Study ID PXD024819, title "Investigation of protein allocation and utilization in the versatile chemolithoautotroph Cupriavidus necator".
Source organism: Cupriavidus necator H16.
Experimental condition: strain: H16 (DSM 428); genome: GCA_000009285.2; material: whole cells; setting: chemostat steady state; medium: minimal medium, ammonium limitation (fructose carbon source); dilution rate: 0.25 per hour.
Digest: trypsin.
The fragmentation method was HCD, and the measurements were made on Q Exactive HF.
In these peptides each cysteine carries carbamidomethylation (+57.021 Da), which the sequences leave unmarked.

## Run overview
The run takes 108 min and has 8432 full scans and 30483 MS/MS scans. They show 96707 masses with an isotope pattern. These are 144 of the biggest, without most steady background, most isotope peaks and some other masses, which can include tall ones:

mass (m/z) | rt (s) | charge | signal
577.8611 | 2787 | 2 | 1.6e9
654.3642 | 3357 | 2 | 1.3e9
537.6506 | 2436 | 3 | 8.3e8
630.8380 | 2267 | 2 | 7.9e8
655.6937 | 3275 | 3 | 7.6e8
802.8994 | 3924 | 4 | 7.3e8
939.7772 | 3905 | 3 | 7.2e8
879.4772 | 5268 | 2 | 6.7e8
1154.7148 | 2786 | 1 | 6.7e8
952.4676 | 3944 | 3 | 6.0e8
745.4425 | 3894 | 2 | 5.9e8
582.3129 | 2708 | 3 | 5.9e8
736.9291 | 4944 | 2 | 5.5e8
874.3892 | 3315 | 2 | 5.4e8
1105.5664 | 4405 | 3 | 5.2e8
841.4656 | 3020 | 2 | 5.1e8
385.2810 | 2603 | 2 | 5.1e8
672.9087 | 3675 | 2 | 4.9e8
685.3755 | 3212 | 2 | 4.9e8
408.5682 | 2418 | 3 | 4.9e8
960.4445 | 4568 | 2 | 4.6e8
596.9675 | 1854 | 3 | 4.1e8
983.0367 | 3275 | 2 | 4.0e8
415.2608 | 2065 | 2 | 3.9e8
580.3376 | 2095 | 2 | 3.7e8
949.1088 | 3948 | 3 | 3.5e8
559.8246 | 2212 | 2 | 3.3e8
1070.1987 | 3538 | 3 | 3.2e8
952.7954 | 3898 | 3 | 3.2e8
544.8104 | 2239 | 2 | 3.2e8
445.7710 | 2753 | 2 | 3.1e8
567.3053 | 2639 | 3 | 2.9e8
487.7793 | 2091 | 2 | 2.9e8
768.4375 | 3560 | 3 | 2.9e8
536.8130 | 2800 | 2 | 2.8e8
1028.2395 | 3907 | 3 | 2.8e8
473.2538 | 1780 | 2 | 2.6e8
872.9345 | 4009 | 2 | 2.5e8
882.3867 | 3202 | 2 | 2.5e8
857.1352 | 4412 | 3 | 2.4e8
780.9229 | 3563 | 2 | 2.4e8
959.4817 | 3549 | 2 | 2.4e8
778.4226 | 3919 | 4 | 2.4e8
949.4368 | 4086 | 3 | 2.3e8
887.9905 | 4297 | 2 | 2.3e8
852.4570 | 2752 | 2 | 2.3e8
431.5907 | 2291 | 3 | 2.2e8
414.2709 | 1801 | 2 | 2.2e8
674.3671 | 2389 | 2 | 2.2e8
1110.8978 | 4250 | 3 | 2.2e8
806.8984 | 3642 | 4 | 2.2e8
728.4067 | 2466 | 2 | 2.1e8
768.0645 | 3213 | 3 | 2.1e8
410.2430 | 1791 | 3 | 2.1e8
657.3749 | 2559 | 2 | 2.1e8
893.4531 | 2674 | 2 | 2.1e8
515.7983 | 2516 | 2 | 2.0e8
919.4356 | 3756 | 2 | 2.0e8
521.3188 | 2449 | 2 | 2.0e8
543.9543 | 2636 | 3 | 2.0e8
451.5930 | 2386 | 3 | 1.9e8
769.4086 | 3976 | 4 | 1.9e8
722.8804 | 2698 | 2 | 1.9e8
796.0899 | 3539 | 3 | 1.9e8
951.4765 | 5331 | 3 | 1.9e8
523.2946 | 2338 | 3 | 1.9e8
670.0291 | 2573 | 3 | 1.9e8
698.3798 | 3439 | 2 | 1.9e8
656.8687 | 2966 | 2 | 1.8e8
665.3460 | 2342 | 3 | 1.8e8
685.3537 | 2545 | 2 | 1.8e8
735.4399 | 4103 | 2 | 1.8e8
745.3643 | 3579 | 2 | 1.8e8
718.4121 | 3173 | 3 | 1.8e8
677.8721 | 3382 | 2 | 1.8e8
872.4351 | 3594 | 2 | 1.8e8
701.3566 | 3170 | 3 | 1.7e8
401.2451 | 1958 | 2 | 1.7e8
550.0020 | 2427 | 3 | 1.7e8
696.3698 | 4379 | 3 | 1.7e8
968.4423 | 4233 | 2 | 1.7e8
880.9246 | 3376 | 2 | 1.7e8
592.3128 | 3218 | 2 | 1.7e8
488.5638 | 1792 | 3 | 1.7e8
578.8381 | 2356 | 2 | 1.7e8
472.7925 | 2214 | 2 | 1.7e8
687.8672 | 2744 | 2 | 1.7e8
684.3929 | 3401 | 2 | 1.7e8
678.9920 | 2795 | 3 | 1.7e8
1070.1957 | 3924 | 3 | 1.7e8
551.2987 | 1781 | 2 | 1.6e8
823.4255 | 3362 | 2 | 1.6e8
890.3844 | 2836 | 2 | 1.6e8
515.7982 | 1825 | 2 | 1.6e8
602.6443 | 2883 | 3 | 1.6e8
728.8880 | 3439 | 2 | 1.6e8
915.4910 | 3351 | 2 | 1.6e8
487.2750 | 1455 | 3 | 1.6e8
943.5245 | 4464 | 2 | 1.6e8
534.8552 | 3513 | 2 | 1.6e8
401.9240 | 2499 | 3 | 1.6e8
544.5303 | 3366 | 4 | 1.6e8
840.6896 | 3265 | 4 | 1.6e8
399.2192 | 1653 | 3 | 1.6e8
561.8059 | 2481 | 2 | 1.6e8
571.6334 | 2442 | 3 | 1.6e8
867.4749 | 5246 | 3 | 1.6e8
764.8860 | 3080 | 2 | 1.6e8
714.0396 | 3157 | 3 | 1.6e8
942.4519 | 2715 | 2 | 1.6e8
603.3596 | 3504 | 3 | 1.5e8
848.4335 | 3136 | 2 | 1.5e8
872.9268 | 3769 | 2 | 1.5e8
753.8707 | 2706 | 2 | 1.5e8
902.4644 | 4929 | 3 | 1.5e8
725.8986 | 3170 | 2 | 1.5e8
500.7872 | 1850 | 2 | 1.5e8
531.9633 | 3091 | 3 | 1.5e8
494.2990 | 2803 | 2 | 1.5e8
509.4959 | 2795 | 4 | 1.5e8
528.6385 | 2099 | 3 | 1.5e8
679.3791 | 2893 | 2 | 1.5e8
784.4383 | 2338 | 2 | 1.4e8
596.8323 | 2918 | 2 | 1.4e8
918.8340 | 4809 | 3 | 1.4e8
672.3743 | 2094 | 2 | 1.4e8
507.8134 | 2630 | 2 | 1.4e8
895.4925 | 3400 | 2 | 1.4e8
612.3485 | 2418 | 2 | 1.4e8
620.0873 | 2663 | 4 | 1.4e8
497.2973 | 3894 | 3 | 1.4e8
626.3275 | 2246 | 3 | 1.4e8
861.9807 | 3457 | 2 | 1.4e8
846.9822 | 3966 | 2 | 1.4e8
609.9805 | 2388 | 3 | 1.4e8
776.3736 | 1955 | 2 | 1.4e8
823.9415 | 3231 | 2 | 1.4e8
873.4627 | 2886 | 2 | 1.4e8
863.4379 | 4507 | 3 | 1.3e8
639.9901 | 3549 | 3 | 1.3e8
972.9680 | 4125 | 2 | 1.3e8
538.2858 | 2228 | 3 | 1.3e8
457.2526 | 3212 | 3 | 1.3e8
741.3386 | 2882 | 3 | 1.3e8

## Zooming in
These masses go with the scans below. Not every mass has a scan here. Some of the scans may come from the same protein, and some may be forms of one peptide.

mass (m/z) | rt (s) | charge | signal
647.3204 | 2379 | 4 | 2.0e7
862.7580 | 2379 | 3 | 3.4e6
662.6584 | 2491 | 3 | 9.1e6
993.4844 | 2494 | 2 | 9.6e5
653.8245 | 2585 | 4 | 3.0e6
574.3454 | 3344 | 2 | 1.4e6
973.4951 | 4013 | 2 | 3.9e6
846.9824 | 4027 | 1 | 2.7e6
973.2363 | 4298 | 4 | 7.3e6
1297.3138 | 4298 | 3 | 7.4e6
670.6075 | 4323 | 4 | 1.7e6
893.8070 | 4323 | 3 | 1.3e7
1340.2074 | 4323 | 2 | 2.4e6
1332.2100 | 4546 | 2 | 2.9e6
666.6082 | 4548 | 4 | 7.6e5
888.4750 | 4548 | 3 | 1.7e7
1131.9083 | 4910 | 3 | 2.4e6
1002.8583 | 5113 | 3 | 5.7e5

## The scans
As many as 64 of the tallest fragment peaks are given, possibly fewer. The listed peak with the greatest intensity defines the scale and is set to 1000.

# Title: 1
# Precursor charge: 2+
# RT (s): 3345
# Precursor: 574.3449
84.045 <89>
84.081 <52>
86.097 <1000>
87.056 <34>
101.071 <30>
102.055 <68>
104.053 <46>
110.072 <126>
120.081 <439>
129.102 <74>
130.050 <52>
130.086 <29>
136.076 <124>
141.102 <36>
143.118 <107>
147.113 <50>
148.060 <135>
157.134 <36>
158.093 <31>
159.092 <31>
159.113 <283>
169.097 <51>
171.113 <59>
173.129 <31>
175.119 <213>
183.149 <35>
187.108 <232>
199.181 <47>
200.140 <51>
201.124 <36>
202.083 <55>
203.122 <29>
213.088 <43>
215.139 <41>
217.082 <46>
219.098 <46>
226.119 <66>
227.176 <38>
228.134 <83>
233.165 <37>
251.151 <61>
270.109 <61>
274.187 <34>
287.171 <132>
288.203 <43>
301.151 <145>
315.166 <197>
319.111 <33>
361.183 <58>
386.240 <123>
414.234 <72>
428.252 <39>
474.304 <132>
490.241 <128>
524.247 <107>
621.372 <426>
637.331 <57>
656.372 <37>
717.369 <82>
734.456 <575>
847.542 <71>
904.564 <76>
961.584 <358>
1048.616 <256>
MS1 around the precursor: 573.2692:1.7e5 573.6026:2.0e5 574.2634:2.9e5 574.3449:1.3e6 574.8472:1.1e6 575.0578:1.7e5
Peak assignments:
175.119 → y1 +R
288.203 → y2 +L
474.304 → y4 +SV
621.372 → y5 +F
734.456 → y6 +I
847.542 → y7 +I
904.564 → y8 +G
961.584 → y9 +G
1048.616 → y10 +S
187.108 → b2 +VS
301.151 → b4 +GG
414.234 → b5 +I
158.093 → y1-NH3
169.097 → b2-H2O
226.119 → b3-H2O
656.372 → b7-H2O
159.113 → a2
386.240 → a5
143.118 → int(GI-CO)
171.113 → int(GI)
199.181 → int(II-CO)
202.083 → int(SGG)
227.176 → int(II)
228.134 → int(GGI)
315.166 → int(SGGI)
86.097 → imm. L/I
120.081 → imm. F
Best hit: VSGGIIFSVLR [0.99]
Source protein: fructose-bisphosphatase (PHG027, Q7WXT9)

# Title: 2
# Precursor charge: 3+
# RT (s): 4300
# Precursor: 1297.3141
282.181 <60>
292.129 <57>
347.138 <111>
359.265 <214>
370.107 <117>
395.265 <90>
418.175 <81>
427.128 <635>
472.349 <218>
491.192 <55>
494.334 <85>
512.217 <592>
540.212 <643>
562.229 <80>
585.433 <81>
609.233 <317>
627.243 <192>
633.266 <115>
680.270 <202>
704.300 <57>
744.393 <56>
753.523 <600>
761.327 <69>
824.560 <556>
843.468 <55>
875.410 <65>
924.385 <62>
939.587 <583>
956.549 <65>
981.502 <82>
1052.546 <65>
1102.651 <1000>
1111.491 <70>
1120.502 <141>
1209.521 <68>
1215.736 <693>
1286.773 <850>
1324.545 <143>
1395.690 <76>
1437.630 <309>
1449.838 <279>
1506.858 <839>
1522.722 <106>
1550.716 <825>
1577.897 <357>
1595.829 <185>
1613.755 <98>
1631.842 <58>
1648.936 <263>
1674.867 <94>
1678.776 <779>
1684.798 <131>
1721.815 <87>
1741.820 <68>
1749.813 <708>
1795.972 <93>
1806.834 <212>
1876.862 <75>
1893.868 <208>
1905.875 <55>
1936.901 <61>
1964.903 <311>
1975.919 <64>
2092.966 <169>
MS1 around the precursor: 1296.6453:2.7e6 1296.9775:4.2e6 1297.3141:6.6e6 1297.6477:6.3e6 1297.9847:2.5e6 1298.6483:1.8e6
Peak assignments:
359.265 → y3 +VLK
472.349 → y4 +L
585.433 → y5 +L
753.523 → y7 +PA
824.560 → y8 +A
939.587 → y9 +D
1102.651 → y10 +Y
1215.736 → y11 +L
1286.773 → y12 +A
1449.838 → y13 +Y
1506.858 → y14 +G
1577.897 → y15 +A
1648.936 → y16 +A
1209.521 → b11-NH3
1324.545 → b12-NH3
1437.630 → b13-NH3
1550.716 → b14-NH3
1678.776 → b15-NH3
1749.813 → b16-NH3
875.410 → b16-NH3 2+
1806.834 → b17-NH3
1893.868 → b18-NH3
1964.903 → b19-NH3
2092.966 → b20-H2O
282.181 → int(PAL)
292.129 → int(AGY)
395.265 → int(PALL)
494.334 → int(PALLV)
Best hit: CPEGISAPEERDLLQAGSAQ(deam)MAAGYALYDAPALLVLK [0.50]; else CPEGISAPEERDLLQ(deam)AGSAQMAAGYALYDAPALLVLK [0.25]; else CPEGISAPEERDLLQAGSAQMAAGYALYDAPALLVLK at M+1 [0.15]
Either deamidation, or the instrument picked a heavier isotope.
Source protein: fructose-bisphosphatase (PHG027, Q7WXT9)

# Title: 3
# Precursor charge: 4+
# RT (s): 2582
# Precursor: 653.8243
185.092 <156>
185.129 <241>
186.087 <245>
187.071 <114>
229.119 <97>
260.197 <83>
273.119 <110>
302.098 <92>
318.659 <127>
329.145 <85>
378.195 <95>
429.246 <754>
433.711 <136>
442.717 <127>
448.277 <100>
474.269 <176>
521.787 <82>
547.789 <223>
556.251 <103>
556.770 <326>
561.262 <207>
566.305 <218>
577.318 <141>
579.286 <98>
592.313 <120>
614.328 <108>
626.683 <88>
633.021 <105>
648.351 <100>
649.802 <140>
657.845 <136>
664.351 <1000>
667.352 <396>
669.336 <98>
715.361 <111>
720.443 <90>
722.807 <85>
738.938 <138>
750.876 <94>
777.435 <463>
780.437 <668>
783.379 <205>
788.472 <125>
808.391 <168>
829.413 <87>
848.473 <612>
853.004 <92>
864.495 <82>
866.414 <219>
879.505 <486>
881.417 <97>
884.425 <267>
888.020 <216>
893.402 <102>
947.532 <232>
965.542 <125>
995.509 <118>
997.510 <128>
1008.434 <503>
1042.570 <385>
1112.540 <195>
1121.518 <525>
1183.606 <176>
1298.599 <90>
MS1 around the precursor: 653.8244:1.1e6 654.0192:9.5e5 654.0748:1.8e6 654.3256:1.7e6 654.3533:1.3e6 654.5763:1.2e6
Peak assignments:
429.246 → y4
566.305 → y5 +H
667.352 → y6 +T
780.437 → y7 +L
879.505 → y8 +V
1042.570 → y9 +Y
521.787 → y9 2+
614.328 → y11 2+ +GQ
657.845 → y12 2+ +S
715.361 → y13 2+ +D
750.876 → y14 2+ +A
808.391 → y15 2+ +D
185.092 → b2 +(+26)-TG
329.145 → b4 +SG
579.286 → b6 +IH
318.659 → b7 2+ +G
783.379 → b8 +F
884.425 → b9 +T
442.717 → b9 2+
997.510 → b10 +L
1112.540 → b11 +D
556.770 → b11 2+
1298.599 → b13 +AD
649.802 → b13 2+
866.414 → b9-H2O
433.711 → b9-H2O 2+
186.087 → int(GQ)
187.071 → int(DA)
229.119 → int(LD)
273.119 → int(SGQ)
302.098 → int(DAD)
Best hit: (+26)-TGSGIHGFTLDADSGQYVLTHPNAK [0.40]
Source protein: fructose-bisphosphatase (PHG027, Q7WXT9), if the peptide is right

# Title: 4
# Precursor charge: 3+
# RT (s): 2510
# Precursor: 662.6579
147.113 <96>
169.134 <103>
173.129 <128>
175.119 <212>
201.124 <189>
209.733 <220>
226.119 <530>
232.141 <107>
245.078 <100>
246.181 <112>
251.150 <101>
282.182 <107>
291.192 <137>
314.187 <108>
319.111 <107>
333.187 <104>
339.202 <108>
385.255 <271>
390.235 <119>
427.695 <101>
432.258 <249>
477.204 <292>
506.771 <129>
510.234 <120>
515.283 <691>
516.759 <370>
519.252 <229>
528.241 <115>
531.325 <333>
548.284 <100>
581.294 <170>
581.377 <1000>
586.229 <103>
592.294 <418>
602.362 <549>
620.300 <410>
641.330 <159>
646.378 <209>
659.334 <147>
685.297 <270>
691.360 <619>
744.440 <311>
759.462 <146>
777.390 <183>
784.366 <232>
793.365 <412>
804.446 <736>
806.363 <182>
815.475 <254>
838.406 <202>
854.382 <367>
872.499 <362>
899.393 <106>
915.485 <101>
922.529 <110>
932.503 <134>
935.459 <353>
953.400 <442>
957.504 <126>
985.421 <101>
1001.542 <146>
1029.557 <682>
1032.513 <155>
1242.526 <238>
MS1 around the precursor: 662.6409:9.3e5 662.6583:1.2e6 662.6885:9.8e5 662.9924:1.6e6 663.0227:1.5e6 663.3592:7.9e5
Peak assignments:
175.119 → y1 +R
385.255 → y3 +PL
581.377 → y5 +PV
291.192 → y5 2+
744.440 → y6 +Y
815.475 → y7 +A
872.499 → y8 +G
1001.542 → y9 +E
251.150 → b2 +HL
854.382 → b9
427.695 → b9 2+
985.421 → b10 +M
1242.526 → b13 +EGA
Best hit: HLAGMASEGMEGAYPVPLR [0.99]
Source protein: fructose-bisphosphatase (PHG027, Q7WXT9)
Another precursor seems to contribute: FMLHYNM(ox)PPFATGETGR, charge 3, m/z 662.31; its peaks: y2 232.141, y3 333.187, y5 519.252, y6 620.300, b6 806.363, y8 838.406, y9 935.459, b7 953.400, y10 1032.513

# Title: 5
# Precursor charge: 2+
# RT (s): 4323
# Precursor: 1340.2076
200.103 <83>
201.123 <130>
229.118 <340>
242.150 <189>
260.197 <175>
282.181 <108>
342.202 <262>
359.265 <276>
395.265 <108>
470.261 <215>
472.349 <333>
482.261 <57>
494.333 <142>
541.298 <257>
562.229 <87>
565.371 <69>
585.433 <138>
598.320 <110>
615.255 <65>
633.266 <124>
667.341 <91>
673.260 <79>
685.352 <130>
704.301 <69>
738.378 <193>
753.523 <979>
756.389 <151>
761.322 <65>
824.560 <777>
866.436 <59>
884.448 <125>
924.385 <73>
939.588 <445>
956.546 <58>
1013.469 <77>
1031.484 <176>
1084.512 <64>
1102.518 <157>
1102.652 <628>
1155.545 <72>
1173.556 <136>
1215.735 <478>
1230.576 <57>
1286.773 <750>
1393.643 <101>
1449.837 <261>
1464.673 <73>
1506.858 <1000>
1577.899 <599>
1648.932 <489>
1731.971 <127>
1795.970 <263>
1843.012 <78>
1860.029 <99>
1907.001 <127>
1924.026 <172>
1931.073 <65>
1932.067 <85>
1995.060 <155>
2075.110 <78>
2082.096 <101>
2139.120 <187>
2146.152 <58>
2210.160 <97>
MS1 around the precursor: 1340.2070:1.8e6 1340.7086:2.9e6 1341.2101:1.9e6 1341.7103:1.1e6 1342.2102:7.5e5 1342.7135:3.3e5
Peak assignments:
260.197 → y2 +LK
359.265 → y3 +V
472.349 → y4 +L
585.433 → y5 +L
753.523 → y7 +PA
824.560 → y8 +A
939.588 → y9 +D
1102.652 → y10 +Y
1215.735 → y11 +L
1286.773 → y12 +A
1449.837 → y13 +Y
1506.858 → y14 +G
1577.899 → y15 +A
1648.932 → y16 +A
1795.970 → y17 +M(ox)
1924.026 → y18 +Q
1995.060 → y19 +A
2082.096 → y20 +S
2139.120 → y21 +G
2210.160 → y22 +A
229.118 → b2 +DL
342.202 → b3 +L
470.261 → b4 +Q
541.298 → b5 +A
598.320 → b6 +G
685.352 → b7 +S
756.389 → b8 +A
884.448 → b9 +Q
1031.484 → b10 +M(ox)
1102.518 → b11 +A
1173.556 → b12 +A
1230.576 → b13 +G
1393.643 → b14 +Y
1464.673 → b15 +A
1731.971 → y17-CH4SO
1860.029 → y18-CH4SO
1907.001 → y18-NH3
1931.073 → y19-CH4SO
2075.110 → y21-CH4SO
2146.152 → y22-CH4SO
667.341 → b7-H2O
738.378 → b8-H2O
866.436 → b9-H2O
1013.469 → b10-H2O
1084.512 → b11-H2O
1155.545 → b12-H2O
201.123 → a2
200.103 → int(QA)
242.150 → int(LQ)
282.181 → int(PAL)
395.265 → int(PALL)
494.333 → int(PALLV)
1932.067 → y19-CH4SO 13C
Best hit: DLLQAGSAQM(ox)AAGYALYDAPALLVLK [0.99]
Source protein: fructose-bisphosphatase (PHG027, Q7WXT9)

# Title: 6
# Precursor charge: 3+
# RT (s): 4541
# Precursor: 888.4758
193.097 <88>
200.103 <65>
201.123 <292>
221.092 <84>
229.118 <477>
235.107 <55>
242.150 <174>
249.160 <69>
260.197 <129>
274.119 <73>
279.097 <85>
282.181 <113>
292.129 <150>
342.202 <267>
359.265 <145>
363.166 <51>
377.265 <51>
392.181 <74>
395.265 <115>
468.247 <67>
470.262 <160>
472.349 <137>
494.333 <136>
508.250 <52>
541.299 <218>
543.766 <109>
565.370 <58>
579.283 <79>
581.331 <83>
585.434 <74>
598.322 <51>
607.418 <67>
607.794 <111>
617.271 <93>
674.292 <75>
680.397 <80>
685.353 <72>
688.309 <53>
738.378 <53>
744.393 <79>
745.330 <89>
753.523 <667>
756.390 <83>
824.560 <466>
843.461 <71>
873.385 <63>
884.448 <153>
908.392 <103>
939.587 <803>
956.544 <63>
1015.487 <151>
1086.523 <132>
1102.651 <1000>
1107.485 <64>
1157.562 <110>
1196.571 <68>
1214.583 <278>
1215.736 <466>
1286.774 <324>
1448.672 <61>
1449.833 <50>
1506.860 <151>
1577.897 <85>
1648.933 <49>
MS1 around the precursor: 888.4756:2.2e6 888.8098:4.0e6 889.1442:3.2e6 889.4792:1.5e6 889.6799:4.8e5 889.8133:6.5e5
Against scan 5, this peptide measures about 16.00 Da lighter. Recurring here: that scan's y9, y10, y11, y12, y13, y14, y15 and y16. Moved by the same mass: that scan's b10 to 1015.487, b11 to 1086.523, b12 to 1157.562, b13 to 1214.583, b15 to 1448.672.
Peak assignments:
260.197 → y2 +LK
359.265 → y3 +V
472.349 → y4 +L
585.434 → y5 +L
753.523 → y7 +PA
377.265 → y7 2+
824.560 → y8 +A
939.587 → y9 +D
1102.651 → y10 +Y
1215.736 → y11 +L
1286.774 → y12 +A
1449.833 → y13 +Y
1506.860 → y14 +G
1577.897 → y15 +A
1648.933 → y16 +A
229.118 → b2 +DL
342.202 → b3 +L
470.262 → b4 +Q
541.299 → b5 +A
598.322 → b6 +G
685.353 → b7 +S
756.390 → b8 +A
884.448 → b9 +Q
1015.487 → b10 +M
1086.523 → b11 +A
1157.562 → b12 +A
1214.583 → b13 +G
1448.672 → b15 +YA
738.378 → b8-H2O
1196.571 → b13-H2O
201.123 → a2
193.097 → int(GY-CO)
200.103 → int(QA)
221.092 → int(GY)
235.107 → int(YA)
242.150 → int(LQ)
279.097 → int(YD)
282.181 → int(PAL)
292.129 → int(AGY)
363.166 → int(AAGY)
392.181 → int(LYD)
395.265 → int(PALL)
494.333 → int(PALLV)
607.418 → int(PALLVL)
Best hit: DLLQAGSAQMAAGYALYDAPALLVLK [0.99]
Source protein: fructose-bisphosphatase (PHG027, Q7WXT9)

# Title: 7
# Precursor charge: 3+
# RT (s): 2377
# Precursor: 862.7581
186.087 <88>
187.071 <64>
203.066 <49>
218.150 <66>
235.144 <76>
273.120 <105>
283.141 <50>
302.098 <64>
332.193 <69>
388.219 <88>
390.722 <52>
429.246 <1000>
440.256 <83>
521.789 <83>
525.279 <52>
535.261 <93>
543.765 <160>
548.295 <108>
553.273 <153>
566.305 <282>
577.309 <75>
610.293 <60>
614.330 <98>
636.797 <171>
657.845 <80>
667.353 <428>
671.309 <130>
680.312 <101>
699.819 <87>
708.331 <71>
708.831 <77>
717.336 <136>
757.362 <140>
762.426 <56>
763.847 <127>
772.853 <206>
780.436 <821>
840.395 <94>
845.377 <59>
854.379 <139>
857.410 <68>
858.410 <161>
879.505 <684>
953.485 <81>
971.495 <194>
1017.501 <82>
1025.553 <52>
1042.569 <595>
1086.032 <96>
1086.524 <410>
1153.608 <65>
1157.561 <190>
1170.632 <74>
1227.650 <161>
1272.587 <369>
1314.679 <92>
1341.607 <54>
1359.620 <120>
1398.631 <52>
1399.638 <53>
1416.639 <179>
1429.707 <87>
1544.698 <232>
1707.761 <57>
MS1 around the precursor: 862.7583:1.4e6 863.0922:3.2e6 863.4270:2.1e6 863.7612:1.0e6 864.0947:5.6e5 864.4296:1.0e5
Peak assignments:
218.150 → y2 +AK
332.193 → y3 +N
429.246 → y4 +P
566.305 → y5 +H
667.353 → y6 +T
780.436 → y7 +L
390.722 → y7 2+
879.505 → y8 +V
440.256 → y8 2+
1042.569 → y9 +Y
521.789 → y9 2+
1170.632 → y10 +Q
1227.650 → y11 +G
614.330 → y11 2+
1314.679 → y12 +S
657.845 → y12 2+
1429.707 → y13 +D
1017.501 → y19 2+
1086.032 → y20 2+ +H
553.273 → b6
610.293 → b7 +G
757.362 → b8 +F
858.410 → b9 +T
971.495 → b10 +L
1086.524 → b11 +D
543.765 → b11 2+
1157.561 → b12 +A
1272.587 → b13 +D
636.797 → b13 2+
1359.620 → b14 +S
680.312 → b14 2+
1416.639 → b15 +G
708.831 → b15 2+
1544.698 → b16 +Q
772.853 → b16 2+
1707.761 → b17 +Y
854.379 → b17 2+
762.426 → y7-H2O
1153.608 → y10-NH3
577.309 → y10-NH3 2+
535.261 → b6-H2O
840.395 → b9-H2O
953.485 → b10-H2O
1341.607 → b14-H2O
671.309 → b14-H2O 2+
1398.631 → b15-H2O
699.819 → b15-H2O 2+
763.847 → b16-H2O 2+
845.377 → b17-H2O 2+
525.279 → a6
186.087 → int(GQ)
187.071 → int(DA)
203.066 → int(DS)
273.120 → int(SGQ)
283.141 → int(PNA)
302.098 → int(DAD)
1399.638 → b15-H2O 13C
Best hit: TGSGIHGFTLDADSGQYVLTHPNAK [0.99]
Source protein: fructose-bisphosphatase (PHG027, Q7WXT9)

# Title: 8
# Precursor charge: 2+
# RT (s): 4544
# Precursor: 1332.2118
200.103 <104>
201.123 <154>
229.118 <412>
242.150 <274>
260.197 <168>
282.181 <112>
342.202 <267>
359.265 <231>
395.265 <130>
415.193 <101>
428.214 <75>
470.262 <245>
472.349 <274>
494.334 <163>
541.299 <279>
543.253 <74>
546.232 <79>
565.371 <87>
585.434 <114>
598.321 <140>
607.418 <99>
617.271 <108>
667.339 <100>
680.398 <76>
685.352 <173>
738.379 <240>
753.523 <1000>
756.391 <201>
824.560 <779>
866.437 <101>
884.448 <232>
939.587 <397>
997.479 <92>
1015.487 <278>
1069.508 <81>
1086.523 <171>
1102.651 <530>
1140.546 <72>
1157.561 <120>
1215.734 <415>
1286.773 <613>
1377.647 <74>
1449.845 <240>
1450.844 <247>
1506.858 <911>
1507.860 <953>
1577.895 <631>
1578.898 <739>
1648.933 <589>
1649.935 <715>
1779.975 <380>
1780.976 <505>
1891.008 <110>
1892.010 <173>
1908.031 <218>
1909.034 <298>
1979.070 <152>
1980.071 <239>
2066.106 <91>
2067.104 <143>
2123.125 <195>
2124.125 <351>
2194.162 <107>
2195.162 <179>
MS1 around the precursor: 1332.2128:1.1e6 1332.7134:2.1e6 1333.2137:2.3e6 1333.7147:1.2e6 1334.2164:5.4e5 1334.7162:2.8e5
Same neutral mass as scan 6, in a different charge state and at about the same time. The peaks in common include that scan's y9, y10, y11, y12, y13, y14, y15 and y16.
Peak assignments:
260.197 → y2 +LK
359.265 → y3 +V
472.349 → y4 +L
585.434 → y5 +L
753.523 → y7 +PA
824.560 → y8 +A
939.587 → y9 +D
1102.651 → y10 +Y
1215.734 → y11 +L
1286.773 → y12 +A
1449.845 → y13 +Y
1506.858 → y14 +G
1577.895 → y15 +A
1648.933 → y16 +A
1779.975 → y17 +M
1908.031 → y18 +Q
1979.070 → y19 +A
2066.106 → y20 +S
2123.125 → y21 +G
2194.162 → y22 +A
229.118 → b2 +DL
342.202 → b3 +L
470.262 → b4 +Q
541.299 → b5 +A
598.321 → b6 +G
685.352 → b7 +S
756.391 → b8 +A
884.448 → b9 +Q
1015.487 → b10 +M
1086.523 → b11 +A
1157.561 → b12 +A
1377.647 → b14 +GY
1891.008 → y18-NH3
667.339 → b7-H2O
738.379 → b8-H2O
866.437 → b9-H2O
997.479 → b10-H2O
1069.508 → b11-NH3
1140.546 → b12-NH3
201.123 → a2
200.103 → int(QA)
242.150 → int(LQ)
282.181 → int(PAL)
395.265 → int(PALL)
494.334 → int(PALLV)
607.418 → int(PALLVL)
1450.844 → y13 13C
1507.860 → y14 13C
1578.898 → y15 13C
1649.935 → y16 13C
1780.976 → y17 13C
1892.010 → y18-NH3 13C
1909.034 → y18 13C
1980.071 → y19 13C
2067.104 → y20 13C
2124.125 → y21 13C
2195.162 → y22 13C
Best hit: DLLQAGSAQMAAGYALYDAPALLVLK [0.99]
Source protein: fructose-bisphosphatase (PHG027, Q7WXT9)

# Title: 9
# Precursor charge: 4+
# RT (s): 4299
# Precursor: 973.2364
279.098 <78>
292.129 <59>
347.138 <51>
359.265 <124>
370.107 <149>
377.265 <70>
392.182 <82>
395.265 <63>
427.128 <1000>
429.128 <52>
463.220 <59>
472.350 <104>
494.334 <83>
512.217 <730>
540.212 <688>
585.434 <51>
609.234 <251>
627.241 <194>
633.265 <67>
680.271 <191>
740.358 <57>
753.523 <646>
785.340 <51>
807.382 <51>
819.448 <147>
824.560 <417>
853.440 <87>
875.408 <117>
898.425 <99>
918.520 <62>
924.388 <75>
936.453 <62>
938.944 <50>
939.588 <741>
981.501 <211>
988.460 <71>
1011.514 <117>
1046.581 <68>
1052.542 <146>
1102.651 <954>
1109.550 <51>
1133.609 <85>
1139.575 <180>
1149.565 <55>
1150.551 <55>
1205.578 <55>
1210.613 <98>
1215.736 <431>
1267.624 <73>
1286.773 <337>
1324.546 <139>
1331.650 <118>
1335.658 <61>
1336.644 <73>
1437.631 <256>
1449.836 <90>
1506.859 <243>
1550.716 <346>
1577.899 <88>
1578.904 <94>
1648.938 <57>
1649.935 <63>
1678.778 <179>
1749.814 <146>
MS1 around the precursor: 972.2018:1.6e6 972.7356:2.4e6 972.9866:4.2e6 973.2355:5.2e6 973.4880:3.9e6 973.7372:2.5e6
Against scan 8, the neutral mass is about 1226.51 Da heavier. Recurring here: scan 8's y9, y10, y11, y12, y13, y14, y15 and y16.
Peak assignments:
359.265 → y3 +VLK
472.350 → y4 +L
585.434 → y5 +L
753.523 → y7 +PA
377.265 → y7 2+
824.560 → y8 +A
939.588 → y9 +D
1102.651 → y10 +Y
1215.736 → y11 +L
1286.773 → y12 +A
1449.836 → y13 +Y
1506.859 → y14 +G
1577.899 → y15 +A
1648.938 → y16 +A
1324.546 → b12-NH3
1437.631 → b13-NH3
1550.716 → b14-NH3
1678.778 → b15-NH3
1749.814 → b16-NH3
875.408 → b16-NH3 2+
279.098 → int(YD)
292.129 → int(AGY)
392.182 → int(LYD)
395.265 → int(PALL)
463.220 → int(ALYD)
494.334 → int(PALLV)
740.358 → int(PEERDL)
1578.904 → y15 13C
1649.935 → y16 13C
Best hit: CPEGISAPEERDLLQAGSAQ(deam)MAAGYALYDAPALLVLK [0.55]; else CPEGISAPEERDLLQAGSAQMAAGYALYDAPALLVLK at M+1 [0.20]; else CPEGISAPEERDLLQ(deam)AGSAQMAAGYALYDAPALLVLK [0.20]
Either deamidation, or the instrument picked a heavier isotope.
Source protein: fructose-bisphosphatase (PHG027, Q7WXT9)

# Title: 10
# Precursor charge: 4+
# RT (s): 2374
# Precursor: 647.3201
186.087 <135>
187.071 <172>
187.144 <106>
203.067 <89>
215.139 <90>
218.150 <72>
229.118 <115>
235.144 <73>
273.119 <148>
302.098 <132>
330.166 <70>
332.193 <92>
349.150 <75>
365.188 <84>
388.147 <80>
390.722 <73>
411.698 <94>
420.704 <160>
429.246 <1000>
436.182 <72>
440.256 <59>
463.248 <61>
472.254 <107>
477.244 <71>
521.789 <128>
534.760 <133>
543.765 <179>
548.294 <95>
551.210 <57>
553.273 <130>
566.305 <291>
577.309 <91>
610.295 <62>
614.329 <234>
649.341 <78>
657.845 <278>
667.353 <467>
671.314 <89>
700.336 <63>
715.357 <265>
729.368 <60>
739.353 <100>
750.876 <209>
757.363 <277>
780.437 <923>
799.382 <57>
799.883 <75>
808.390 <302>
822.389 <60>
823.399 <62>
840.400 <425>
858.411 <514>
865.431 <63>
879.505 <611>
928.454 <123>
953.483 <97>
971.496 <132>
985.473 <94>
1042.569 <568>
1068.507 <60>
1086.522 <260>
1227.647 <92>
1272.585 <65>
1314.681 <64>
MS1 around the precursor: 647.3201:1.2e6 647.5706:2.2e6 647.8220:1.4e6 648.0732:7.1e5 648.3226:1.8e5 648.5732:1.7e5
Same neutral mass as scan 7, at another charge and at about the same time. The peaks in common include that scan's y8, y8 2+, y9, y9 2+, y11, y11 2+, y12 and y12 2+.
Peak assignments:
218.150 → y2 +AK
332.193 → y3 +N
429.246 → y4 +P
566.305 → y5 +H
667.353 → y6 +T
780.437 → y7 +L
390.722 → y7 2+
879.505 → y8 +V
440.256 → y8 2+
1042.569 → y9 +Y
521.789 → y9 2+
1227.647 → y11 +GQ
614.329 → y11 2+
1314.681 → y12 +S
657.845 → y12 2+
715.357 → y13 2+ +D
477.244 → y13 3+
750.876 → y14 2+ +A
808.390 → y15 2+ +D
553.273 → b6
610.295 → b7 +G
757.363 → b8 +F
858.411 → b9 +T
971.496 → b10 +L
1086.522 → b11 +D
543.765 → b11 2+
1272.585 → b13 +AD
649.341 → y6-H2O
577.309 → y10-NH3 2+
799.382 → y15-H2O 2+
799.883 → y15-NH3 2+
739.353 → b8-H2O
840.400 → b9-H2O
420.704 → b9-H2O 2+
953.483 → b10-H2O
1068.507 → b11-H2O
534.760 → b11-H2O 2+
671.314 → b14-H2O 2+
729.368 → a8
186.087 → int(GQ)
187.071 → int(DA)
187.144 → int(TL-CO)
203.067 → int(DS)
215.139 → int(TL)
229.118 → int(LD)
273.119 → int(SGQ)
302.098 → int(DAD)
330.166 → int(TLD)
349.150 → int(GQY)
388.147 → int(DSGQ)
436.182 → int(SGQY)
Best hit: TGSGIHGFTLDADSGQYVLTHPNAK [0.99]
Source protein: fructose-bisphosphatase (PHG027, Q7WXT9)

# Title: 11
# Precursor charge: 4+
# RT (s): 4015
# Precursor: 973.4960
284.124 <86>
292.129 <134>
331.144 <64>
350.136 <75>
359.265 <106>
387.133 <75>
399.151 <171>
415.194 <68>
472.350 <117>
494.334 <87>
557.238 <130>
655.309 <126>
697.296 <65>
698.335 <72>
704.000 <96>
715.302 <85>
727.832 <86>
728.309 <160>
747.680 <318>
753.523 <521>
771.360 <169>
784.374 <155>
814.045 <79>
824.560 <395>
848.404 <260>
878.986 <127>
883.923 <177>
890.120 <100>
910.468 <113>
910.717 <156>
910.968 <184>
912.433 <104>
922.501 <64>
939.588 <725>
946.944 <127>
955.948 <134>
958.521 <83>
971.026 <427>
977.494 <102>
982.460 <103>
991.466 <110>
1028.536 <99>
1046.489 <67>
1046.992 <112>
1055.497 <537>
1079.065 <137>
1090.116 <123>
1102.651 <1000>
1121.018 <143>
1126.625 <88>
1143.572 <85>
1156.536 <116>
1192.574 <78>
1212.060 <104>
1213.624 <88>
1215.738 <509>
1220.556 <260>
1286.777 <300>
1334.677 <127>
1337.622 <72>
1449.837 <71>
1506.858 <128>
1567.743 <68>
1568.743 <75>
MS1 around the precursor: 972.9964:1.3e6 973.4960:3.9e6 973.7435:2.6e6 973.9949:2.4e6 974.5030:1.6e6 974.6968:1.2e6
Peak assignments:
359.265 → y3 +VLK
472.350 → y4 +L
753.523 → y7 +PAL
824.560 → y8 +A
939.588 → y9 +D
1102.651 → y10 +Y
1215.738 → y11 +L
1286.777 → y12 +A
1449.837 → y13 +Y
1506.858 → y14 +G
387.133 → b3 +CPE
557.238 → b5 +GI
715.302 → b7 +SA
727.832 → b13 2+
1567.743 → b14 +L
784.374 → b14 2+
848.404 → b15 2+ +Q
883.923 → b16 2+ +A
912.433 → b17 2+ +G
955.948 → b18 2+ +S
991.466 → b19 2+ +A
1055.497 → b20 2+ +Q
1121.018 → b21 2+ +M
1156.536 → b22 2+ +A
1220.556 → b24 2+ +AG
1337.622 → b26 2+ +YA
697.296 → b7-H2O
946.944 → b18-H2O 2+
982.460 → b19-H2O 2+
1046.489 → b20-H2O 2+
1046.992 → b20-NH3 2+
1212.060 → b24-NH3 2+
284.124 → int(PEG)
292.129 → int(AGY)
331.144 → int(AQM)
350.136 → int(YDA)
415.194 → int(EER)
494.334 → int(PALLV)
1568.743 → b14 13C
Best hit: CPEGISAPEERDLLQAGSAQMAAGYALYDAPALLVLK at M+2 [0.99]
Source protein: fructose-bisphosphatase (PHG027, Q7WXT9)

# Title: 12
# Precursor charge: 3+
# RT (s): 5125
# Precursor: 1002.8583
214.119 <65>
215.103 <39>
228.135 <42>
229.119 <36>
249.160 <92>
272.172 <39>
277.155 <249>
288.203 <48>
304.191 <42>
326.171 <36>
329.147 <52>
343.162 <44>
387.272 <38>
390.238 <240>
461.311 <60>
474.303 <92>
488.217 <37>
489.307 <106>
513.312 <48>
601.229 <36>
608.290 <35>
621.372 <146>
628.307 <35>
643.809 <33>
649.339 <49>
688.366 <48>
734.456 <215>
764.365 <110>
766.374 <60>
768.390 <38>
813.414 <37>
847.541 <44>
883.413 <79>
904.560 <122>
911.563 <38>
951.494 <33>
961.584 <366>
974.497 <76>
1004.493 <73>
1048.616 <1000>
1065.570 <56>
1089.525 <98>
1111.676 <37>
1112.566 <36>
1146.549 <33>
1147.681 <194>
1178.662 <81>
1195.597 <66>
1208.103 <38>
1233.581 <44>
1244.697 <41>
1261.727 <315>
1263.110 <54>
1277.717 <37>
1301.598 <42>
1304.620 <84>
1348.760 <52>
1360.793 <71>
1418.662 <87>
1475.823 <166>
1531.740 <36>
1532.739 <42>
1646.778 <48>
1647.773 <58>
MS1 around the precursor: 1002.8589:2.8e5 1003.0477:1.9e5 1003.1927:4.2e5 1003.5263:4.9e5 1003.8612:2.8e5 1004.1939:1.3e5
Compared with scan 1, the neutral mass is about 1858.88 Da heavier. The peaks in common include scan 1's y2, y4, y5, y6, y7, y8, y9 and y10.
Peak assignments:
288.203 → y2 +LR
387.272 → y3 +V
474.303 → y4 +S
621.372 → y5 +F
734.456 → y6 +I
847.541 → y7 +I
904.560 → y8 +G
961.584 → y9 +G
1048.616 → y10 +S
1147.681 → y11 +V
1261.727 → y12 +N
1360.793 → y13 +V
1475.823 → y14 +D
277.155 → b2 +YL
390.238 → b3 +L
489.307 → b4 +V
649.339 → b5 +C
764.365 → b6 +D
974.497 → b8 +PL
1089.525 → b9 +D
1146.549 → b10 +G
1233.581 → b11 +S
1304.620 → b12 +A
1418.662 → b13 +N
1531.740 → b14 +I
1646.778 → b15 +D
1244.697 → y12-NH3
249.160 → a2
461.311 → a4
214.119 → int(VN)
215.103 → int(DV)
228.135 → int(NI)
229.119 → int(LD)
326.171 → int(DPL)
329.147 → int(DVN)
343.162 → int(NID)
488.217 → int(LVCD)
1532.739 → b14 13C
1647.773 → b15 13C
Best hit: YLLVCDPLDGSANIDVNVSGGIIFSVLR [0.99]
Source protein: fructose-bisphosphatase (PHG027, Q7WXT9)

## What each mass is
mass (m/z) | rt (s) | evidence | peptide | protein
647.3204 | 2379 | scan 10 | TGSGIHGFTLDADSGQYVLTHPNAK | PHG027
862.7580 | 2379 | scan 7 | TGSGIHGFTLDADSGQYVLTHPNAK | PHG027
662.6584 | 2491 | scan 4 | HLAGMASEGMEGAYPVPLR | PHG027
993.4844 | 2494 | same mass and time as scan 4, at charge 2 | HLAGMASEGMEGAYPVPLR | PHG027
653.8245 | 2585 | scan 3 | (+26)-TGSGIHGFTLDADSGQYVLTHPNAK (only a guess) | PHG027, if the peptide is right
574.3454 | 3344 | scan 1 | VSGGIIFSVLR | PHG027
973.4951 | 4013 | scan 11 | CPEGISAPEERDLLQAGSAQMAAGYALYDAPALLVLK at M+2 | PHG027
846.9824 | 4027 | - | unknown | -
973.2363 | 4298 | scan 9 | CPEGISAPEERDLLQAGSAQ(deam)MAAGYALYDAPALLVLK (uncertain) | PHG027
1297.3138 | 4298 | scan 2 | CPEGISAPEERDLLQAGSAQ(deam)MAAGYALYDAPALLVLK (uncertain) | PHG027
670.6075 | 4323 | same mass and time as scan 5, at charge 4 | DLLQAGSAQM(ox)AAGYALYDAPALLVLK | PHG027
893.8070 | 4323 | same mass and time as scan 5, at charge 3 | DLLQAGSAQM(ox)AAGYALYDAPALLVLK | PHG027
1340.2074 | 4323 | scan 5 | DLLQAGSAQM(ox)AAGYALYDAPALLVLK | PHG027
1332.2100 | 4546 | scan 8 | DLLQAGSAQMAAGYALYDAPALLVLK | PHG027
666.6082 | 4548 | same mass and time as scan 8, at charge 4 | DLLQAGSAQMAAGYALYDAPALLVLK | PHG027
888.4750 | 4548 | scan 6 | DLLQAGSAQMAAGYALYDAPALLVLK | PHG027
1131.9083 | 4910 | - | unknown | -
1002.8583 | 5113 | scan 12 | YLLVCDPLDGSANIDVNVSGGIIFSVLR | PHG027

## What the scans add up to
- Scans 1, 2, 4, 5, 6, 7, 8, 9, 10, 11 and 12: 6 peptides of fructose-bisphosphatase (PHG027, Q7WXT9). These scans cover residues 88-106 and 112-201 of its 221 residues. Scan 3 may belong here too.